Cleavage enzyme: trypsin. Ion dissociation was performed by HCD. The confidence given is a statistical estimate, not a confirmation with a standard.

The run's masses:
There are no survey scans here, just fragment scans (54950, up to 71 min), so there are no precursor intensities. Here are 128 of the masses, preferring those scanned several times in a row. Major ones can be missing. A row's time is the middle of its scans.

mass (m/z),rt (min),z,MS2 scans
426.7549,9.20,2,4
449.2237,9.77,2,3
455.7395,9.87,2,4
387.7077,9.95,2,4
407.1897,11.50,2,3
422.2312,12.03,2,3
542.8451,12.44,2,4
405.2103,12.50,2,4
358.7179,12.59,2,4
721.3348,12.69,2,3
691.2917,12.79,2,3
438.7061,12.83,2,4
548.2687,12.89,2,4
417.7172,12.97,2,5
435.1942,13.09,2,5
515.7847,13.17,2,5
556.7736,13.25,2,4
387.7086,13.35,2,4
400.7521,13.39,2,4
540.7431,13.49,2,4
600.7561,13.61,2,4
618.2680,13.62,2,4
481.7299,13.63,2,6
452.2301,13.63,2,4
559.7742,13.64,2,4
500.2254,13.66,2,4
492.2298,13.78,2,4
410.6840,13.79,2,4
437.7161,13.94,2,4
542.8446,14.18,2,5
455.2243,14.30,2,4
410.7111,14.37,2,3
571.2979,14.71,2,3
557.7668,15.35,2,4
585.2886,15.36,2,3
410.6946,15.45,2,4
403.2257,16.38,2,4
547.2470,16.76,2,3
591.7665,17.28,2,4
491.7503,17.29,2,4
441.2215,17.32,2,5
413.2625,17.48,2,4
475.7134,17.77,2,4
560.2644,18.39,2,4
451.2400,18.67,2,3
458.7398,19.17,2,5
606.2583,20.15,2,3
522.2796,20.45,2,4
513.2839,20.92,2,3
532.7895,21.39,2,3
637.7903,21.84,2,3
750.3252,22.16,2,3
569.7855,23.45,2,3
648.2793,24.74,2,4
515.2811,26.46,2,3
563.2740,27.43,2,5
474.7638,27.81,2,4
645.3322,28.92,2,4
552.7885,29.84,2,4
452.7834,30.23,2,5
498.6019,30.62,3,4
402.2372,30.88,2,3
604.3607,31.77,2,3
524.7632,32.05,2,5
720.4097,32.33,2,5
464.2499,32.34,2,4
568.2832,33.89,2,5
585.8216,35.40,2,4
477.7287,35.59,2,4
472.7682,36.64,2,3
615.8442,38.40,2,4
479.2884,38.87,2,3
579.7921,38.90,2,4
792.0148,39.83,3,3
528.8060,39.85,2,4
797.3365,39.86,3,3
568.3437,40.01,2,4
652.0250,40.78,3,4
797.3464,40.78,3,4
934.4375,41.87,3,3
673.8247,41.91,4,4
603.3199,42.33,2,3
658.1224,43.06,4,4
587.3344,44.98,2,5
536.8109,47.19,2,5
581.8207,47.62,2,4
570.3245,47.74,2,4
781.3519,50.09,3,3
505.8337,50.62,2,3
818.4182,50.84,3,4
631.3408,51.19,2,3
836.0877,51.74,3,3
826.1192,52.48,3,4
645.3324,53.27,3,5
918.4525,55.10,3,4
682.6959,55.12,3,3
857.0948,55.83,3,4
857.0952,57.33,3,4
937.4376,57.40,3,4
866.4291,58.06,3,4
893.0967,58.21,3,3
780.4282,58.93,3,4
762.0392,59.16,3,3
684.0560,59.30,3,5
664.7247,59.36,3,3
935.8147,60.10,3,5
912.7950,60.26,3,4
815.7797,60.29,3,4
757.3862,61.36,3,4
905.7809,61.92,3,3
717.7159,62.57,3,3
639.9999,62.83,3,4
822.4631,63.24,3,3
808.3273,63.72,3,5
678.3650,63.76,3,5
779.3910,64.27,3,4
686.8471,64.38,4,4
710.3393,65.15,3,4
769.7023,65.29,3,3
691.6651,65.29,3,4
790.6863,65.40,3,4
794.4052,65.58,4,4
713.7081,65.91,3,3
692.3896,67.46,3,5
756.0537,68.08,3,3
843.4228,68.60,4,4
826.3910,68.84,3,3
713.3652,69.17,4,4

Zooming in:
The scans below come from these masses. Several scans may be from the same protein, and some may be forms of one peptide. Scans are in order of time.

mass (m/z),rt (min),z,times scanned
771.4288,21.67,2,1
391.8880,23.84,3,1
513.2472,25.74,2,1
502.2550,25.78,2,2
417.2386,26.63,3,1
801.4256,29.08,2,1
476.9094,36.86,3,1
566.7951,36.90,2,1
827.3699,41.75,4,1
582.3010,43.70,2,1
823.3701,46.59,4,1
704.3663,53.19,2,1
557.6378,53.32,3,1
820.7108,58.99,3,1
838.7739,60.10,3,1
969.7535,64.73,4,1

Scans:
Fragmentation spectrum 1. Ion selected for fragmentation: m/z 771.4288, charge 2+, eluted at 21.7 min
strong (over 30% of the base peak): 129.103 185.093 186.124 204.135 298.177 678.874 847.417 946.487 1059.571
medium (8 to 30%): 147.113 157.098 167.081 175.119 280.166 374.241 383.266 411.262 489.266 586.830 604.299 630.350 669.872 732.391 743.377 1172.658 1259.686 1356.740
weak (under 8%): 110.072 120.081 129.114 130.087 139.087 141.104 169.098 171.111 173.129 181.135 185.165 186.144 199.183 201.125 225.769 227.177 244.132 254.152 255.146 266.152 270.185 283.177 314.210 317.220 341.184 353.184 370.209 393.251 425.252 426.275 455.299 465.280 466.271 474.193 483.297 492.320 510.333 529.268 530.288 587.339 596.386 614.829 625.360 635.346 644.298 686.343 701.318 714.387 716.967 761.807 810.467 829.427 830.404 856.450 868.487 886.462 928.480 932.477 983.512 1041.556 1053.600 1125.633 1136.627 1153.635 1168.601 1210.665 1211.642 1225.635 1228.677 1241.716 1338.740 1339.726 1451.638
Interpretation: GKPSIIVDKDDGLGK
Confidence: very high
Lower-ranked matches: none in contention
Annotated peaks: y1-H2O (129.10); y1-NH3 (130.09); y1 (147.11); internal PS-CO (157.10); internal PS-H2O (167.08); b2-NH3 (169.10); internal GL (171.11); internal SI-CO (173.13); internal PS (185.09); b2 (186.12); internal II-CO (199.18); internal SI (201.13); y2 (204.14); internal II (227.18); internal DK (244.13); b3-NH3 (266.15); internal PSI-H2O (280.17); b3 (283.18); internal PSI (298.18); internal SII (314.21); y3 (317.22); b4-NH3 (353.18); b4 (370.21); y4 (374.24); internal PSII (411.26); internal KPSI (426.28); a5 (455.30); b5-H2O (465.28); b5-NH3 (466.27); b5 (483.30); y5 (489.27); internal PSIIV (510.33); y10++ (530.29); y11++ (586.83); b6 (596.39); y6 (604.30); internal PSIIVD (625.36); y12++ (630.35); b13++ (669.87); y13++ (678.87); y7-H2O (714.39); y7 (732.39); b8 (810.47); y8 (847.42); y9-H2O (928.48); y9 (946.49); y10-H2O (1041.56); b10 (1053.60); y10 (1059.57); y11 (1172.66); b12 (1225.64); y12 (1259.69); b13 (1338.74); y13-NH3 (1339.73); y13 (1356.74)

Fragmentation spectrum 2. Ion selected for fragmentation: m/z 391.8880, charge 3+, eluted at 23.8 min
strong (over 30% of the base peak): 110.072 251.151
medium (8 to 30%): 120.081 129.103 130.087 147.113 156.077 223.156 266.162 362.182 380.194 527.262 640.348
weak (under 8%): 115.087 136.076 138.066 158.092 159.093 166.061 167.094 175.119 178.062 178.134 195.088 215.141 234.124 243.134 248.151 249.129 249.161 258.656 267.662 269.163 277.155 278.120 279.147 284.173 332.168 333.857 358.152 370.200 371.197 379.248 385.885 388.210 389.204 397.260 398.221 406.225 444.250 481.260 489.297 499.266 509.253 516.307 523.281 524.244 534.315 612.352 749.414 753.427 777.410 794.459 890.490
Interpretation: HLEFIHLHK
Confidence: very high
Lower-ranked matches: none in contention
Annotated peaks: imm. H (110.07); imm. F (120.08); y1-H2O (129.10); y1-NH3 (130.09); y1 (147.11); internal LE-CO (215.14); a2 (223.16); internal LE (243.13); b2 (251.15); y2-H2O (266.16); y4++ (267.66); y2 (284.17); b3-H2O (362.18); y3-H2O (379.25); b3 (380.19); precursor-H2O+++ (385.89); internal HLH (388.21); b6++ (389.20); y3 (397.26); internal FIH (398.22); a4 (499.27); b4-H2O (509.25); y4-H2O (516.31); b4 (527.26); y4 (534.32); a5 (612.35); b5 (640.35); a6 (749.41); b6 (777.41); b7 (890.49)

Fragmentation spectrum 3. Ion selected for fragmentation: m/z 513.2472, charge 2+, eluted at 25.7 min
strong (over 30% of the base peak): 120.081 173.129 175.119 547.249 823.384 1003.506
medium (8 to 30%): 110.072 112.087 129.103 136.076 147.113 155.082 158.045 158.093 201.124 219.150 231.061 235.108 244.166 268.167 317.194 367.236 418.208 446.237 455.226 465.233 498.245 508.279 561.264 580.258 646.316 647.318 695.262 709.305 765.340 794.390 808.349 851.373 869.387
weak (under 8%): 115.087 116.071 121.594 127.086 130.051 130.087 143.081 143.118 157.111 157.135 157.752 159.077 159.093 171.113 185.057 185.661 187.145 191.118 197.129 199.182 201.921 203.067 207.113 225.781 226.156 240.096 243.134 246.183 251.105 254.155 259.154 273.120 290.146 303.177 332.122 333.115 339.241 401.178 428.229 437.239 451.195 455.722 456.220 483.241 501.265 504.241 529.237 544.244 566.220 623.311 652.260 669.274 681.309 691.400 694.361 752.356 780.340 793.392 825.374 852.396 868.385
Interpretation: SLLEDEAAR with a sodium ion in place of a proton (+21.982 Da) (unlocalised)
Confidence: high
Lower-ranked matches: none in contention
Annotated peaks: imm. R-NH3 (112.09); y1-NH3 (158.09); a2 (173.13); y1 (175.12); b2 (201.12); y3 (317.19); y4-H2O (428.23); a4 (437.24); y4 (446.24); b4 (465.23); precursor-H2O++ (504.24); y5 (561.26); b5 (580.26); a6 (681.31); y6-NH3 (695.26); b6 (709.31); b7 (780.34); y7-NH3 (808.35); a8 (823.38); y7 (825.37); b8 (851.37)

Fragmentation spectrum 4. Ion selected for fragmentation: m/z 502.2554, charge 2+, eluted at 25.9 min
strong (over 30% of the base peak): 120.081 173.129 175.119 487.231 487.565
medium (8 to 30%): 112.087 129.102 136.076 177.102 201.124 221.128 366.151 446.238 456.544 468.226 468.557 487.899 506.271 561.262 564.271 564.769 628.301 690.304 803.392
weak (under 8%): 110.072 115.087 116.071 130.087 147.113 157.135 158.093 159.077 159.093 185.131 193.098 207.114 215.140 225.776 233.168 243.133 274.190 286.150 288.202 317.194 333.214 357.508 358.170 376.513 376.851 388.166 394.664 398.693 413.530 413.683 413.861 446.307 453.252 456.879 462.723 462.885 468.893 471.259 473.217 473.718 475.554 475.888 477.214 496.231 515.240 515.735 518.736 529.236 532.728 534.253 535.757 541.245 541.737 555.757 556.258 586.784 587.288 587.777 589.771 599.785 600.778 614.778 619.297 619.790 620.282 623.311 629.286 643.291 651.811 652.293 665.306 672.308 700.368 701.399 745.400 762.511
Compared with scan 3, this peptide measures about 21.98 Da lighter. The peaks in common include scan 3's b2, y1, y3, y4 and y5. Shifted by that mass: that scan's y7 to 803.39.
Interpretation: SLLEDEAAR
Confidence: very high
Lower-ranked matches: none in contention
Annotated peaks: imm. R-NH3 (112.09); y1-NH3 (158.09); a2 (173.13); y1 (175.12); b2 (201.12); y3 (317.19); y4 (446.24); y5 (561.26); y6 (690.30); y7 (803.39)

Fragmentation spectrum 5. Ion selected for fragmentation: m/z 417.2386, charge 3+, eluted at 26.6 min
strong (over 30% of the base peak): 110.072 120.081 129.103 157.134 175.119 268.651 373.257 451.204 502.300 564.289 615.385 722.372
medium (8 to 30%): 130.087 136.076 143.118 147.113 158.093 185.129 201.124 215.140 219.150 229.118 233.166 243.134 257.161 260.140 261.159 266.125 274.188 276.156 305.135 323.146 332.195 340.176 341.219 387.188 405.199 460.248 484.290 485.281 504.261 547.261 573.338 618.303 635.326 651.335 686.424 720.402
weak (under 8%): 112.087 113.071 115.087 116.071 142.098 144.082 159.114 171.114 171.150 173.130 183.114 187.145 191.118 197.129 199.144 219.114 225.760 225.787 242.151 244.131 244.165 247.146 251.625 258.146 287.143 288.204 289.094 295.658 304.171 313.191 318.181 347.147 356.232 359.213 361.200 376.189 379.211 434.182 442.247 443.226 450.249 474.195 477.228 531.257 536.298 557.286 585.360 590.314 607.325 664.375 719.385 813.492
Interpretation: NAHQLAIEVVR
Confidence: very high
Lower-ranked matches: none in contention
Annotated peaks: imm. H (110.07); imm. R-NH3 (112.09); internal LA-CO (157.13); a2 (158.09); internal VV-CO (171.15); y1 (175.12); internal LA (185.13); internal VV (199.14); internal EV-CO (201.12); internal IE-CO (215.14); internal EV (229.12); internal QL (242.15); internal IE (243.13); y2-NH3 (257.16); internal HQ (266.13); y2 (274.19); b3-H2O (305.14); b3 (323.15); y3-NH3 (356.23); y3 (373.26); internal HQL (379.21); b4-NH3 (434.18); internal AHQL (450.25); b4 (451.20); y4-H2O (484.29); y4 (502.30); a5 (536.30); b5-NH3 (547.26); b5 (564.29); y5 (615.39); b6-NH3 (618.30); b6 (635.33); y6 (686.42)

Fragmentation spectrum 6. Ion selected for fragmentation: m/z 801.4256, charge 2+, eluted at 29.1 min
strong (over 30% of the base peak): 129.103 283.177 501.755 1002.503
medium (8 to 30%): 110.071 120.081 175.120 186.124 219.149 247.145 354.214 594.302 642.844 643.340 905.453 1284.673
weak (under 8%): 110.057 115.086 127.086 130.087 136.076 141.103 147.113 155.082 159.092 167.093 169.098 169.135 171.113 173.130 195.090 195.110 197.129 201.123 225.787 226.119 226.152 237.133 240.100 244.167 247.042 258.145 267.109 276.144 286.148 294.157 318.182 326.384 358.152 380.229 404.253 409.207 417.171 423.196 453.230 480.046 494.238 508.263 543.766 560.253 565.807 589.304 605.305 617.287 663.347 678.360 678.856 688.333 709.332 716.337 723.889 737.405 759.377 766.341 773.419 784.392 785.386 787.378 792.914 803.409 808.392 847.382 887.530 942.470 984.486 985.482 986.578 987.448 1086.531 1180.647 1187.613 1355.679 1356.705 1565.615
Interpretation: VFAPGKPPVDYQGAR
Confidence: very high
Lower-ranked matches: none in contention
Annotated peaks: imm. F (120.08); internal PG-CO (127.09); imm. Y (136.08); internal AP-CO (141.10); internal PG (155.08); internal AP (169.10); internal PV-CO (169.14); y1 (175.12); internal GK (186.12); internal PV (197.13); a2 (219.15); internal APG (226.12); b2 (247.15); internal PGK (283.18); y3-NH3 (286.15); b3 (318.18); internal APGK (354.21); internal PGKP (380.23); internal PPVD (409.21); y8++ (453.23); y9++ (501.76); y10++ (565.81); y5 (594.30); y12++ (642.84); y12++ iso1 (643.34); y13++ (678.36); b13++ (678.86); y6 (709.33); precursor-NH3++ (792.91); y7 (808.39); y8 (905.45); y9-H2O (984.49); y9-NH3 (985.48); y9 (1002.50); y11 (1187.61); y12 (1284.67); b13 (1356.71)

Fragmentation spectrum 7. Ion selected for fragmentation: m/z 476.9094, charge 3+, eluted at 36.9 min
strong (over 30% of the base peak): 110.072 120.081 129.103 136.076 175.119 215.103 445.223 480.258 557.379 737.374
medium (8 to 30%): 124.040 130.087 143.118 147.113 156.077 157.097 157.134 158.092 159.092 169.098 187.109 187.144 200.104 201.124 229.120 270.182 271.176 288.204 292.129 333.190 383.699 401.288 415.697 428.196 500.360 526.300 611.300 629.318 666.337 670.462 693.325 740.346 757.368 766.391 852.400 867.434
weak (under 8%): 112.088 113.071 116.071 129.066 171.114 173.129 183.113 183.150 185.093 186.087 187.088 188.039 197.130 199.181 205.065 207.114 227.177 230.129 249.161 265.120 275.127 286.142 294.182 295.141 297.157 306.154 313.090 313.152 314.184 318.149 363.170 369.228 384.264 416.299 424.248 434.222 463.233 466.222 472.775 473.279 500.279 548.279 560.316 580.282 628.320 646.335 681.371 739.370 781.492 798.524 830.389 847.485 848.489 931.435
Interpretation: GVLDITHEM(ox)LER
Confidence: very high
Lower-ranked matches: none in contention
Annotated peaks: imm. H (110.07); imm. R-NH3 (112.09); a2 (129.10); b2 (157.10); y1-NH3 (158.09); y1 (175.12); b3 (270.18); y6-CH4SO++ (383.70); y6++ (415.70); y7-CH4SO++ (434.22); y7++ (466.22); y9-CH4SO++ (548.28); y9++ (580.28); y5 (693.33); y6-CH4SO (766.39); y6 (830.39); y7-CH4SO (867.43); y7 (931.44)
Looks chimeric with: VDAWFGTR/2 at m/z 476.24, with b2 (215.10); b3 (286.14); y3 (333.19); y4 (480.26); y5 (666.34); y6 (737.37); y7 (852.40)

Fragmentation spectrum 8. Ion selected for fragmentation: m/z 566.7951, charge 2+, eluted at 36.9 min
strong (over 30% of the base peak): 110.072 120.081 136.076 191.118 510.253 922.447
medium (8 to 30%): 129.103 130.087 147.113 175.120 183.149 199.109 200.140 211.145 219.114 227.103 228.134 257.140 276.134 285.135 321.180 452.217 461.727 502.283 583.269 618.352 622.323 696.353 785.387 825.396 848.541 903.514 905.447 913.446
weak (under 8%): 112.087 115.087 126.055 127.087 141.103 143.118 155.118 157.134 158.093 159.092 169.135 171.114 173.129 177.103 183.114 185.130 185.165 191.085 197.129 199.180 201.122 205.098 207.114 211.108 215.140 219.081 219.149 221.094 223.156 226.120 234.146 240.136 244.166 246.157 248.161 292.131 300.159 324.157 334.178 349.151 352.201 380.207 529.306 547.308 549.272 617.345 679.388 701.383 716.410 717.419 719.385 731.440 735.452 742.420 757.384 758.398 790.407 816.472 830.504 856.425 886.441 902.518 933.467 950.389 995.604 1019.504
Interpretation: IPPELGYGMR
Confidence: high
Lower-ranked matches: none in contention
Annotated peaks: imm. R-NH3 (112.09); imm. Y (136.08); y1-NH3 (158.09); y1 (175.12); a2 (183.15); b2 (211.15); internal ELG (300.16); internal PPE (324.16); internal LGY (334.18); y8++ (461.73); y9++ (510.25); y5 (583.27); y6 (696.35); y7 (825.40); y8 (922.45); y9 (1019.50)

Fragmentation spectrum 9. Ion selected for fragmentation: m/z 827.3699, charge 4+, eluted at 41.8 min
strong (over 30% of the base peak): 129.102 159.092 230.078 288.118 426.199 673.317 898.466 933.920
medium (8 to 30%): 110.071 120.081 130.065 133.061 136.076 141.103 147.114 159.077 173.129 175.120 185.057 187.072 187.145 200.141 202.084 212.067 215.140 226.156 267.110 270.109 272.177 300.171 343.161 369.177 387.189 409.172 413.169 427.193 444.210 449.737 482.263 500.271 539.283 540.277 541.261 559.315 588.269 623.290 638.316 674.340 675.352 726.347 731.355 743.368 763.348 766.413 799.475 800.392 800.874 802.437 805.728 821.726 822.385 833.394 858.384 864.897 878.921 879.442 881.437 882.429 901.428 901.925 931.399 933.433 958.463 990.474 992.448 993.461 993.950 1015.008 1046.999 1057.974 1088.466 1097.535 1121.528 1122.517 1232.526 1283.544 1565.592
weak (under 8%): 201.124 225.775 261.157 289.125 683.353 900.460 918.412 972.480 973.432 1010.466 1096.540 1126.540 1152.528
Interpretation: DNLTLWTSDM(ox)QDDGADEIKEDPKPDEAKN
Confidence: high
Lower-ranked matches: none in contention
Annotated peaks: y1 (133.06); imm. W (159.09); a2 (202.08); b2-H2O (212.07); b2 (230.08); y2 (261.16); b3 (343.16); internal PDEA (413.17); b4-H2O (426.20); b4 (444.21); y8++ (449.74); internal EIKE (500.27); b5-H2O (539.28); internal PDEAK (541.26); internal PKPDEA (638.32); y6 (673.32); y12-H2O++ (683.35); b6-NH3 (726.35); b6 (743.37); y8-NH3 (881.44); y8 (898.47); y18++ (993.46)

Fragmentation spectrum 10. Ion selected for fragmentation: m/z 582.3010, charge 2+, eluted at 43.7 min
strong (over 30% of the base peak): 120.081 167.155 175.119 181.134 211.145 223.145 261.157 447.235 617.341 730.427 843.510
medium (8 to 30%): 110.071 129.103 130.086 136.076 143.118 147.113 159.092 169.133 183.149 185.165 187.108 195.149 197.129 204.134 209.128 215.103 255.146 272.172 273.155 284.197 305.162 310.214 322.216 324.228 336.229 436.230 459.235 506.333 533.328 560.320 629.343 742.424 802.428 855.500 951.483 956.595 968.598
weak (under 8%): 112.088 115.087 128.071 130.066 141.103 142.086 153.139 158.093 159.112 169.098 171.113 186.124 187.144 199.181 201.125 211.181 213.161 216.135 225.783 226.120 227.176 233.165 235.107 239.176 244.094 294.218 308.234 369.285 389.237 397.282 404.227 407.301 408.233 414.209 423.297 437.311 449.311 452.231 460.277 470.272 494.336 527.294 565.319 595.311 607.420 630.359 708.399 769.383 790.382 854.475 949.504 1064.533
Interpretation: VDFGDAVALEK
Confidence: high
Lower-ranked matches: none in contention
Annotated peaks: imm. F (120.08); y1-H2O (129.10); y1-NH3 (130.09); y1 (147.11); a2 (187.11); b2 (215.10); y3 (389.24); y4 (460.28); y8 (802.43); y9 (949.50); y10 (1064.53)

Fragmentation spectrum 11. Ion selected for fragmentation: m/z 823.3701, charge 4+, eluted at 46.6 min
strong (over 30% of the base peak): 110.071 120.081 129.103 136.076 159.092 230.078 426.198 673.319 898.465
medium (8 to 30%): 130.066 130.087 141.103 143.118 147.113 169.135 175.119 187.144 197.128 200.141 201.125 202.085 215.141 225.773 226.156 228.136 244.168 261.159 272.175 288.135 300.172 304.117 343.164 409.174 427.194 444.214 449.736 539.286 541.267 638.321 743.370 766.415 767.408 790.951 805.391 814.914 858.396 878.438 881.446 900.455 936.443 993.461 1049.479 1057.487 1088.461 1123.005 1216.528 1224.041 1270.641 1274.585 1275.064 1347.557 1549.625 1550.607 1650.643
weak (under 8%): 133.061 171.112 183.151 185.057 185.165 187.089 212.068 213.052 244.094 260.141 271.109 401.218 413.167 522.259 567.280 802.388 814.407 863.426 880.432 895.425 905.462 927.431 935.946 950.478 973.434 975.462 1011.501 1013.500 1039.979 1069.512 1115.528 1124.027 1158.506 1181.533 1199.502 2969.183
Against scan 9, the neutral mass is about 16.00 Da lighter. The peaks in common include that scan's b4, b6, y1, y2, y6, y8, y8++ and y18++.
Interpretation: DNLTLWTSDMQDDGADEIKEDPKPDEAKN
Confidence: very high
Lower-ranked matches: none in contention
Annotated peaks: y1 (133.06); imm. W (159.09); a2 (202.09); b2-H2O (212.07); b2-NH3 (213.05); b2 (230.08); internal DGA (244.09); y2 (261.16); internal TSD (304.12); b3 (343.16); y7++ (401.22); internal PDEA (413.17); b4-H2O (426.20); b4-NH3 (427.19); b4 (444.21); y8++ (449.74); b5-H2O (539.29); internal PDEAK (541.27); internal PKPDE (567.28); internal PKPDEA (638.32); y6 (673.32); b6 (743.37); y14-H2O++ (805.39); y14++ (814.41); y14++ iso1 (814.91); y16++ (878.44); y8-NH3 (881.45); y8 (898.47); y17-NH3++ (927.43); y17++ (935.95); y17++ iso1 (936.44); y18++ (993.46); y9 (1013.50); y19++ (1057.49); y20++ (1123.01); y22++ (1224.04); y11 (1270.64); y23++ (1274.59)

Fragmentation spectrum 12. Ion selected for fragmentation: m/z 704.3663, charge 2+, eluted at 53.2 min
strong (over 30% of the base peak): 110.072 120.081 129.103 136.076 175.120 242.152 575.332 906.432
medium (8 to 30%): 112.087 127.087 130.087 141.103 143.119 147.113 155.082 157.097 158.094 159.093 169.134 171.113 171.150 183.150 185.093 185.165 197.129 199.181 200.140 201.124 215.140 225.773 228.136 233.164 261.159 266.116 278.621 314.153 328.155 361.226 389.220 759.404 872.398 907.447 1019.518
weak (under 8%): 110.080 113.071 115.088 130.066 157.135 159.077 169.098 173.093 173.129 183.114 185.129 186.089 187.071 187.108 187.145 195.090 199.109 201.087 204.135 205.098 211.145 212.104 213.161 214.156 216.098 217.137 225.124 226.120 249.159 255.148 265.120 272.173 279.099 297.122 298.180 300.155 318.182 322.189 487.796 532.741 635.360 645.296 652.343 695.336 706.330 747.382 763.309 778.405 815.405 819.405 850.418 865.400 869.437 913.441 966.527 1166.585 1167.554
Interpretation: AGIFISEDPGVFR
Confidence: very high
Lower-ranked matches: none in contention
Annotated peaks: imm. R-NH3 (112.09); imm. F (120.08); y1-NH3 (158.09); y1 (175.12); a3 (214.16); b3 (242.15); internal GIF (318.18); y2 (322.19); a4 (361.23); b4 (389.22); y5 (575.33); b8-H2O (815.41); y7 (819.41); y8 (906.43); y9 (1019.52); y10 (1166.59)

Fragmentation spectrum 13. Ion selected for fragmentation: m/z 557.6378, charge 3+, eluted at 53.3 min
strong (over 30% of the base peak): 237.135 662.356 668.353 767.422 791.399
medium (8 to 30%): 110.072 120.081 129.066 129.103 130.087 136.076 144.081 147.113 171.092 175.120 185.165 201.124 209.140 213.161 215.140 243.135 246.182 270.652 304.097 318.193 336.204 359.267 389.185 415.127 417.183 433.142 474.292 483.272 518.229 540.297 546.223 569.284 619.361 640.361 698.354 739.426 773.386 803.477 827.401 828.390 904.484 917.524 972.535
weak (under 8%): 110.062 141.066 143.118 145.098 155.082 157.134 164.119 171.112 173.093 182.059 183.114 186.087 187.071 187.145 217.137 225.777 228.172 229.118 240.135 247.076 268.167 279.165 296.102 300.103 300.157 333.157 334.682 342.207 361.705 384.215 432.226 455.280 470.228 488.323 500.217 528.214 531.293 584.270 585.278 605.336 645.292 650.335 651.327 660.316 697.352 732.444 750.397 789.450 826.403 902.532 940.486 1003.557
Interpretation: HVVFGQVLEGMDIVK
Confidence: moderate
Lower-ranked matches: HVVFGQVIEGMDVIK, very low
Another sequence also explains some of the peaks.
Annotated peaks (top candidate): imm. H (110.07); imm. F (120.08); y1-H2O (129.10); y1-NH3 (130.09); y1 (147.11); internal VL-CO (185.17); internal GQ (186.09); internal EG (187.07); internal DI-CO (201.12); a2 (209.14); internal VL (213.16); internal LE-CO (215.14); y2-H2O (228.17); internal DI (229.12); b2 (237.14); internal LE (243.14); y2 (246.18); internal MD (247.08); b5++ (270.65); internal LEG (300.16); internal GMD (304.10); b3-H2O (318.19); internal FGQ (333.16); b6++ (334.68); b3 (336.20); y3 (359.27); b7++ (384.22); internal GMDI (417.18); internal VFGQ (432.23); internal EGMD (433.14); a4 (455.28); y4 (474.29); b4 (483.27); b5 (540.30); y5 (605.34); a6 (640.36); b6-NH3 (651.33); y6 (662.36); b6 (668.35); a7 (739.43); b7-NH3 (750.40); b7 (767.42); y7-H2O (773.39); y7 (791.40); y8 (904.48); y9 (1003.56)

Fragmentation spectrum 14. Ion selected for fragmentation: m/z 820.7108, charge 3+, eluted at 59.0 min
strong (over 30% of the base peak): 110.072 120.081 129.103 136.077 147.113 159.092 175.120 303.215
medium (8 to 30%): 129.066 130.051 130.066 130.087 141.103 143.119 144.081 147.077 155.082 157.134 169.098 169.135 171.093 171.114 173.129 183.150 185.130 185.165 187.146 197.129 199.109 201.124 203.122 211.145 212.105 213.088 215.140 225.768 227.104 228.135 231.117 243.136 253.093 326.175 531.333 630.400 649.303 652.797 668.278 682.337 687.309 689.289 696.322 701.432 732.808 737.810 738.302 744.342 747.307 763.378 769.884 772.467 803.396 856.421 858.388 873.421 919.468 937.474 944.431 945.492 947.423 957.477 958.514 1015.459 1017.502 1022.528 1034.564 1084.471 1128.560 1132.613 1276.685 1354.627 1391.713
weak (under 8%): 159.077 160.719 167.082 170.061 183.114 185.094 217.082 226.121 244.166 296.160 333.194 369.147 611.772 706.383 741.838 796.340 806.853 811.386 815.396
Interpretation: GTDTM(ox)DVWFDSGSSWAAVLDKR
Confidence: high
Lower-ranked matches: none in contention
Annotated peaks: imm. F (120.08); b2 (159.08); imm. W (159.09); y1 (175.12); y2 (303.22); y4 (531.33); y5 (630.40); y6 (701.43); y14++ (769.88); y7 (772.47); y10 (1132.61); y12 (1276.69); y13 (1391.71)

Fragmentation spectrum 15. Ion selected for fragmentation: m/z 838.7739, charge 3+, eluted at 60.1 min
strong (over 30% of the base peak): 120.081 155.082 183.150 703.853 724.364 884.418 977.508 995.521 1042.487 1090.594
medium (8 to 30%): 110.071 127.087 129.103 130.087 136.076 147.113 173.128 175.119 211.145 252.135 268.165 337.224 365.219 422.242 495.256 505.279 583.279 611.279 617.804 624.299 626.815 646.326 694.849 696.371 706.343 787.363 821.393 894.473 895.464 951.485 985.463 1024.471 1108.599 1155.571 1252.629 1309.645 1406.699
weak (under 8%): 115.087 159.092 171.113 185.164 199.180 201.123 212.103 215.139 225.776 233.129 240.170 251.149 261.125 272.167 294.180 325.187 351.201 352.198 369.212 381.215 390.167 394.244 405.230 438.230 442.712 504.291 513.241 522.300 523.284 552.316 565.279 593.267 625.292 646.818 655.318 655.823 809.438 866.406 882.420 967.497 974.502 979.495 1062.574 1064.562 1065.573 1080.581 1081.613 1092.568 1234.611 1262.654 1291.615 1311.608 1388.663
Interpretation: GDSLTHLIGTIPGPLGTPYEGGSFK
Confidence: high
Lower-ranked matches: none in contention
Annotated peaks: imm. H (110.07); imm. F (120.08); internal PG-CO (127.09); y1-H2O (129.10); y1-NH3 (130.09); imm. Y (136.08); y1 (147.11); internal PG (155.08); internal IG (171.11); internal SL-CO (173.13); internal IP-CO (183.15); internal SL (201.12); internal IP (211.15); internal LT (215.14); internal PY-CO (233.13); internal HL (251.15); internal PGP (252.14); internal PY (261.13); internal IPG (268.17); y2 (294.18); internal GPLG (325.19); internal LTH (352.20); internal IPGP (365.22); internal GTIP (369.21); y3 (381.22); internal PYE (390.17); internal PGPLG (422.24); y4 (438.23); y8++ (442.71); y5 (495.26); b6-H2O (593.27); b6 (611.28); y12-H2O++ (617.80); y6 (624.30); y12++ (626.82); y13-H2O++ (646.33); y13-NH3++ (646.82); y13++ (655.32); y13++ iso1 (655.82); y14-H2O++ (694.85); a7 (696.37); y14++ (703.85); b7 (724.36); y7 (787.36); y8-H2O (866.41); y8 (884.42); b9 (894.47); b10-H2O (977.51); y9 (985.46); b10 (995.52); y10-H2O (1024.47); y10 (1042.49); b11-H2O (1090.59); b11 (1108.60); y11 (1155.57); y12-H2O (1234.61); y12 (1252.63); y13 (1309.65); y14 (1406.70)

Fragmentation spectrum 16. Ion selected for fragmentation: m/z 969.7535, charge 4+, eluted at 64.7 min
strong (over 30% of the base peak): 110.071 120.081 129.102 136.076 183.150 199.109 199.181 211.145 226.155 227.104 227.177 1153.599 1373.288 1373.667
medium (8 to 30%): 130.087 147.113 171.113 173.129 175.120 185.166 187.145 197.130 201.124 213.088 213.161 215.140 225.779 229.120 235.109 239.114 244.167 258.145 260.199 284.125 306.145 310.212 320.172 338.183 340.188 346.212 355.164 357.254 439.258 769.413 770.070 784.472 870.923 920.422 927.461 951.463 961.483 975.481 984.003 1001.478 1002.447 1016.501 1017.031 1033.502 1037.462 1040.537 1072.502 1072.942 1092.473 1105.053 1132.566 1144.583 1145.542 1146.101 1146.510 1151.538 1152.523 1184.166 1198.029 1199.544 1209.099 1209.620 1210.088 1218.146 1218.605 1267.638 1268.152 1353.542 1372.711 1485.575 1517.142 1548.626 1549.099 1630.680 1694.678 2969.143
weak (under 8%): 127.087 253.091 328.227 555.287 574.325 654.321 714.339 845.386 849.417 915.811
Interpretation: YAAISQDNGLVPIVEPEILLD(-h2o)GEHNIDRTFEVAQK
Confidence: very low
Lower-ranked matches: YAAISQDNGLVPIVEPEILLDGEHNID(-h2o)RTFEVAQK, very low; YAAISQDNGLVPIVEPEILLDGEHNIDRT(-h2o)FEVAQK, very low
The fragments leave the site open.
Annotated peaks (top candidate): imm. H (110.07); imm. F (120.08); y1-H2O (129.10); y1-NH3 (130.09); imm. Y (136.08); y1 (147.11); b2 (235.11); y2-NH3 (258.15); b3 (306.15); internal LVP (310.21); internal PEI (340.19); y3 (346.21); internal PIVE (439.26); y5 (574.33); b8-H2O (845.39); y15++ (870.92); b9 (920.42); y16++ (927.46); y17-NH3++ (975.48); y17++ (984.00); b10 (1033.50); y18++ (1040.54); y19++ (1105.05); b11 (1132.57); b31+++ (1144.58); y20++ (1153.60); y21-H2O++ (1209.10); y21-NH3++ (1209.62); y22++ (1267.64); y24++ (1372.71)

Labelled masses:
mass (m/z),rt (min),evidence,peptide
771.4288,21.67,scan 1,GKPSIIVDKDDGLGK
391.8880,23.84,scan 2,HLEFIHLHK
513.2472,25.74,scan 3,SLLEDEAAR with a sodium ion in place of a proton (+21.982 Da); the site is not settled
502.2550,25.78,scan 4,SLLEDEAAR
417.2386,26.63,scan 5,NAHQLAIEVVR
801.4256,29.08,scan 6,VFAPGKPPVDYQGAR
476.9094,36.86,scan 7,GVLDITHEM(ox)LER
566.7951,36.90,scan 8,IPPELGYGMR
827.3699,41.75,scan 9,DNLTLWTSDM(ox)QDDGADEIKEDPKPDEAKN
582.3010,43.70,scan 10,VDFGDAVALEK
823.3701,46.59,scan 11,DNLTLWTSDMQDDGADEIKEDPKPDEAKN
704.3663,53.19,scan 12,AGIFISEDPGVFR
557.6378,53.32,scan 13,HVVFGQVLEGMDIVK (uncertain)
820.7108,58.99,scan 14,GTDTM(ox)DVWFDSGSSWAAVLDKR
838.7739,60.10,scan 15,GDSLTHLIGTIPGPLGTPYEGGSFK
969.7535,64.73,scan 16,YAAISQDNGLVPIVEPEILLD(-h2o)GEHNIDRTFEVAQK (only a guess)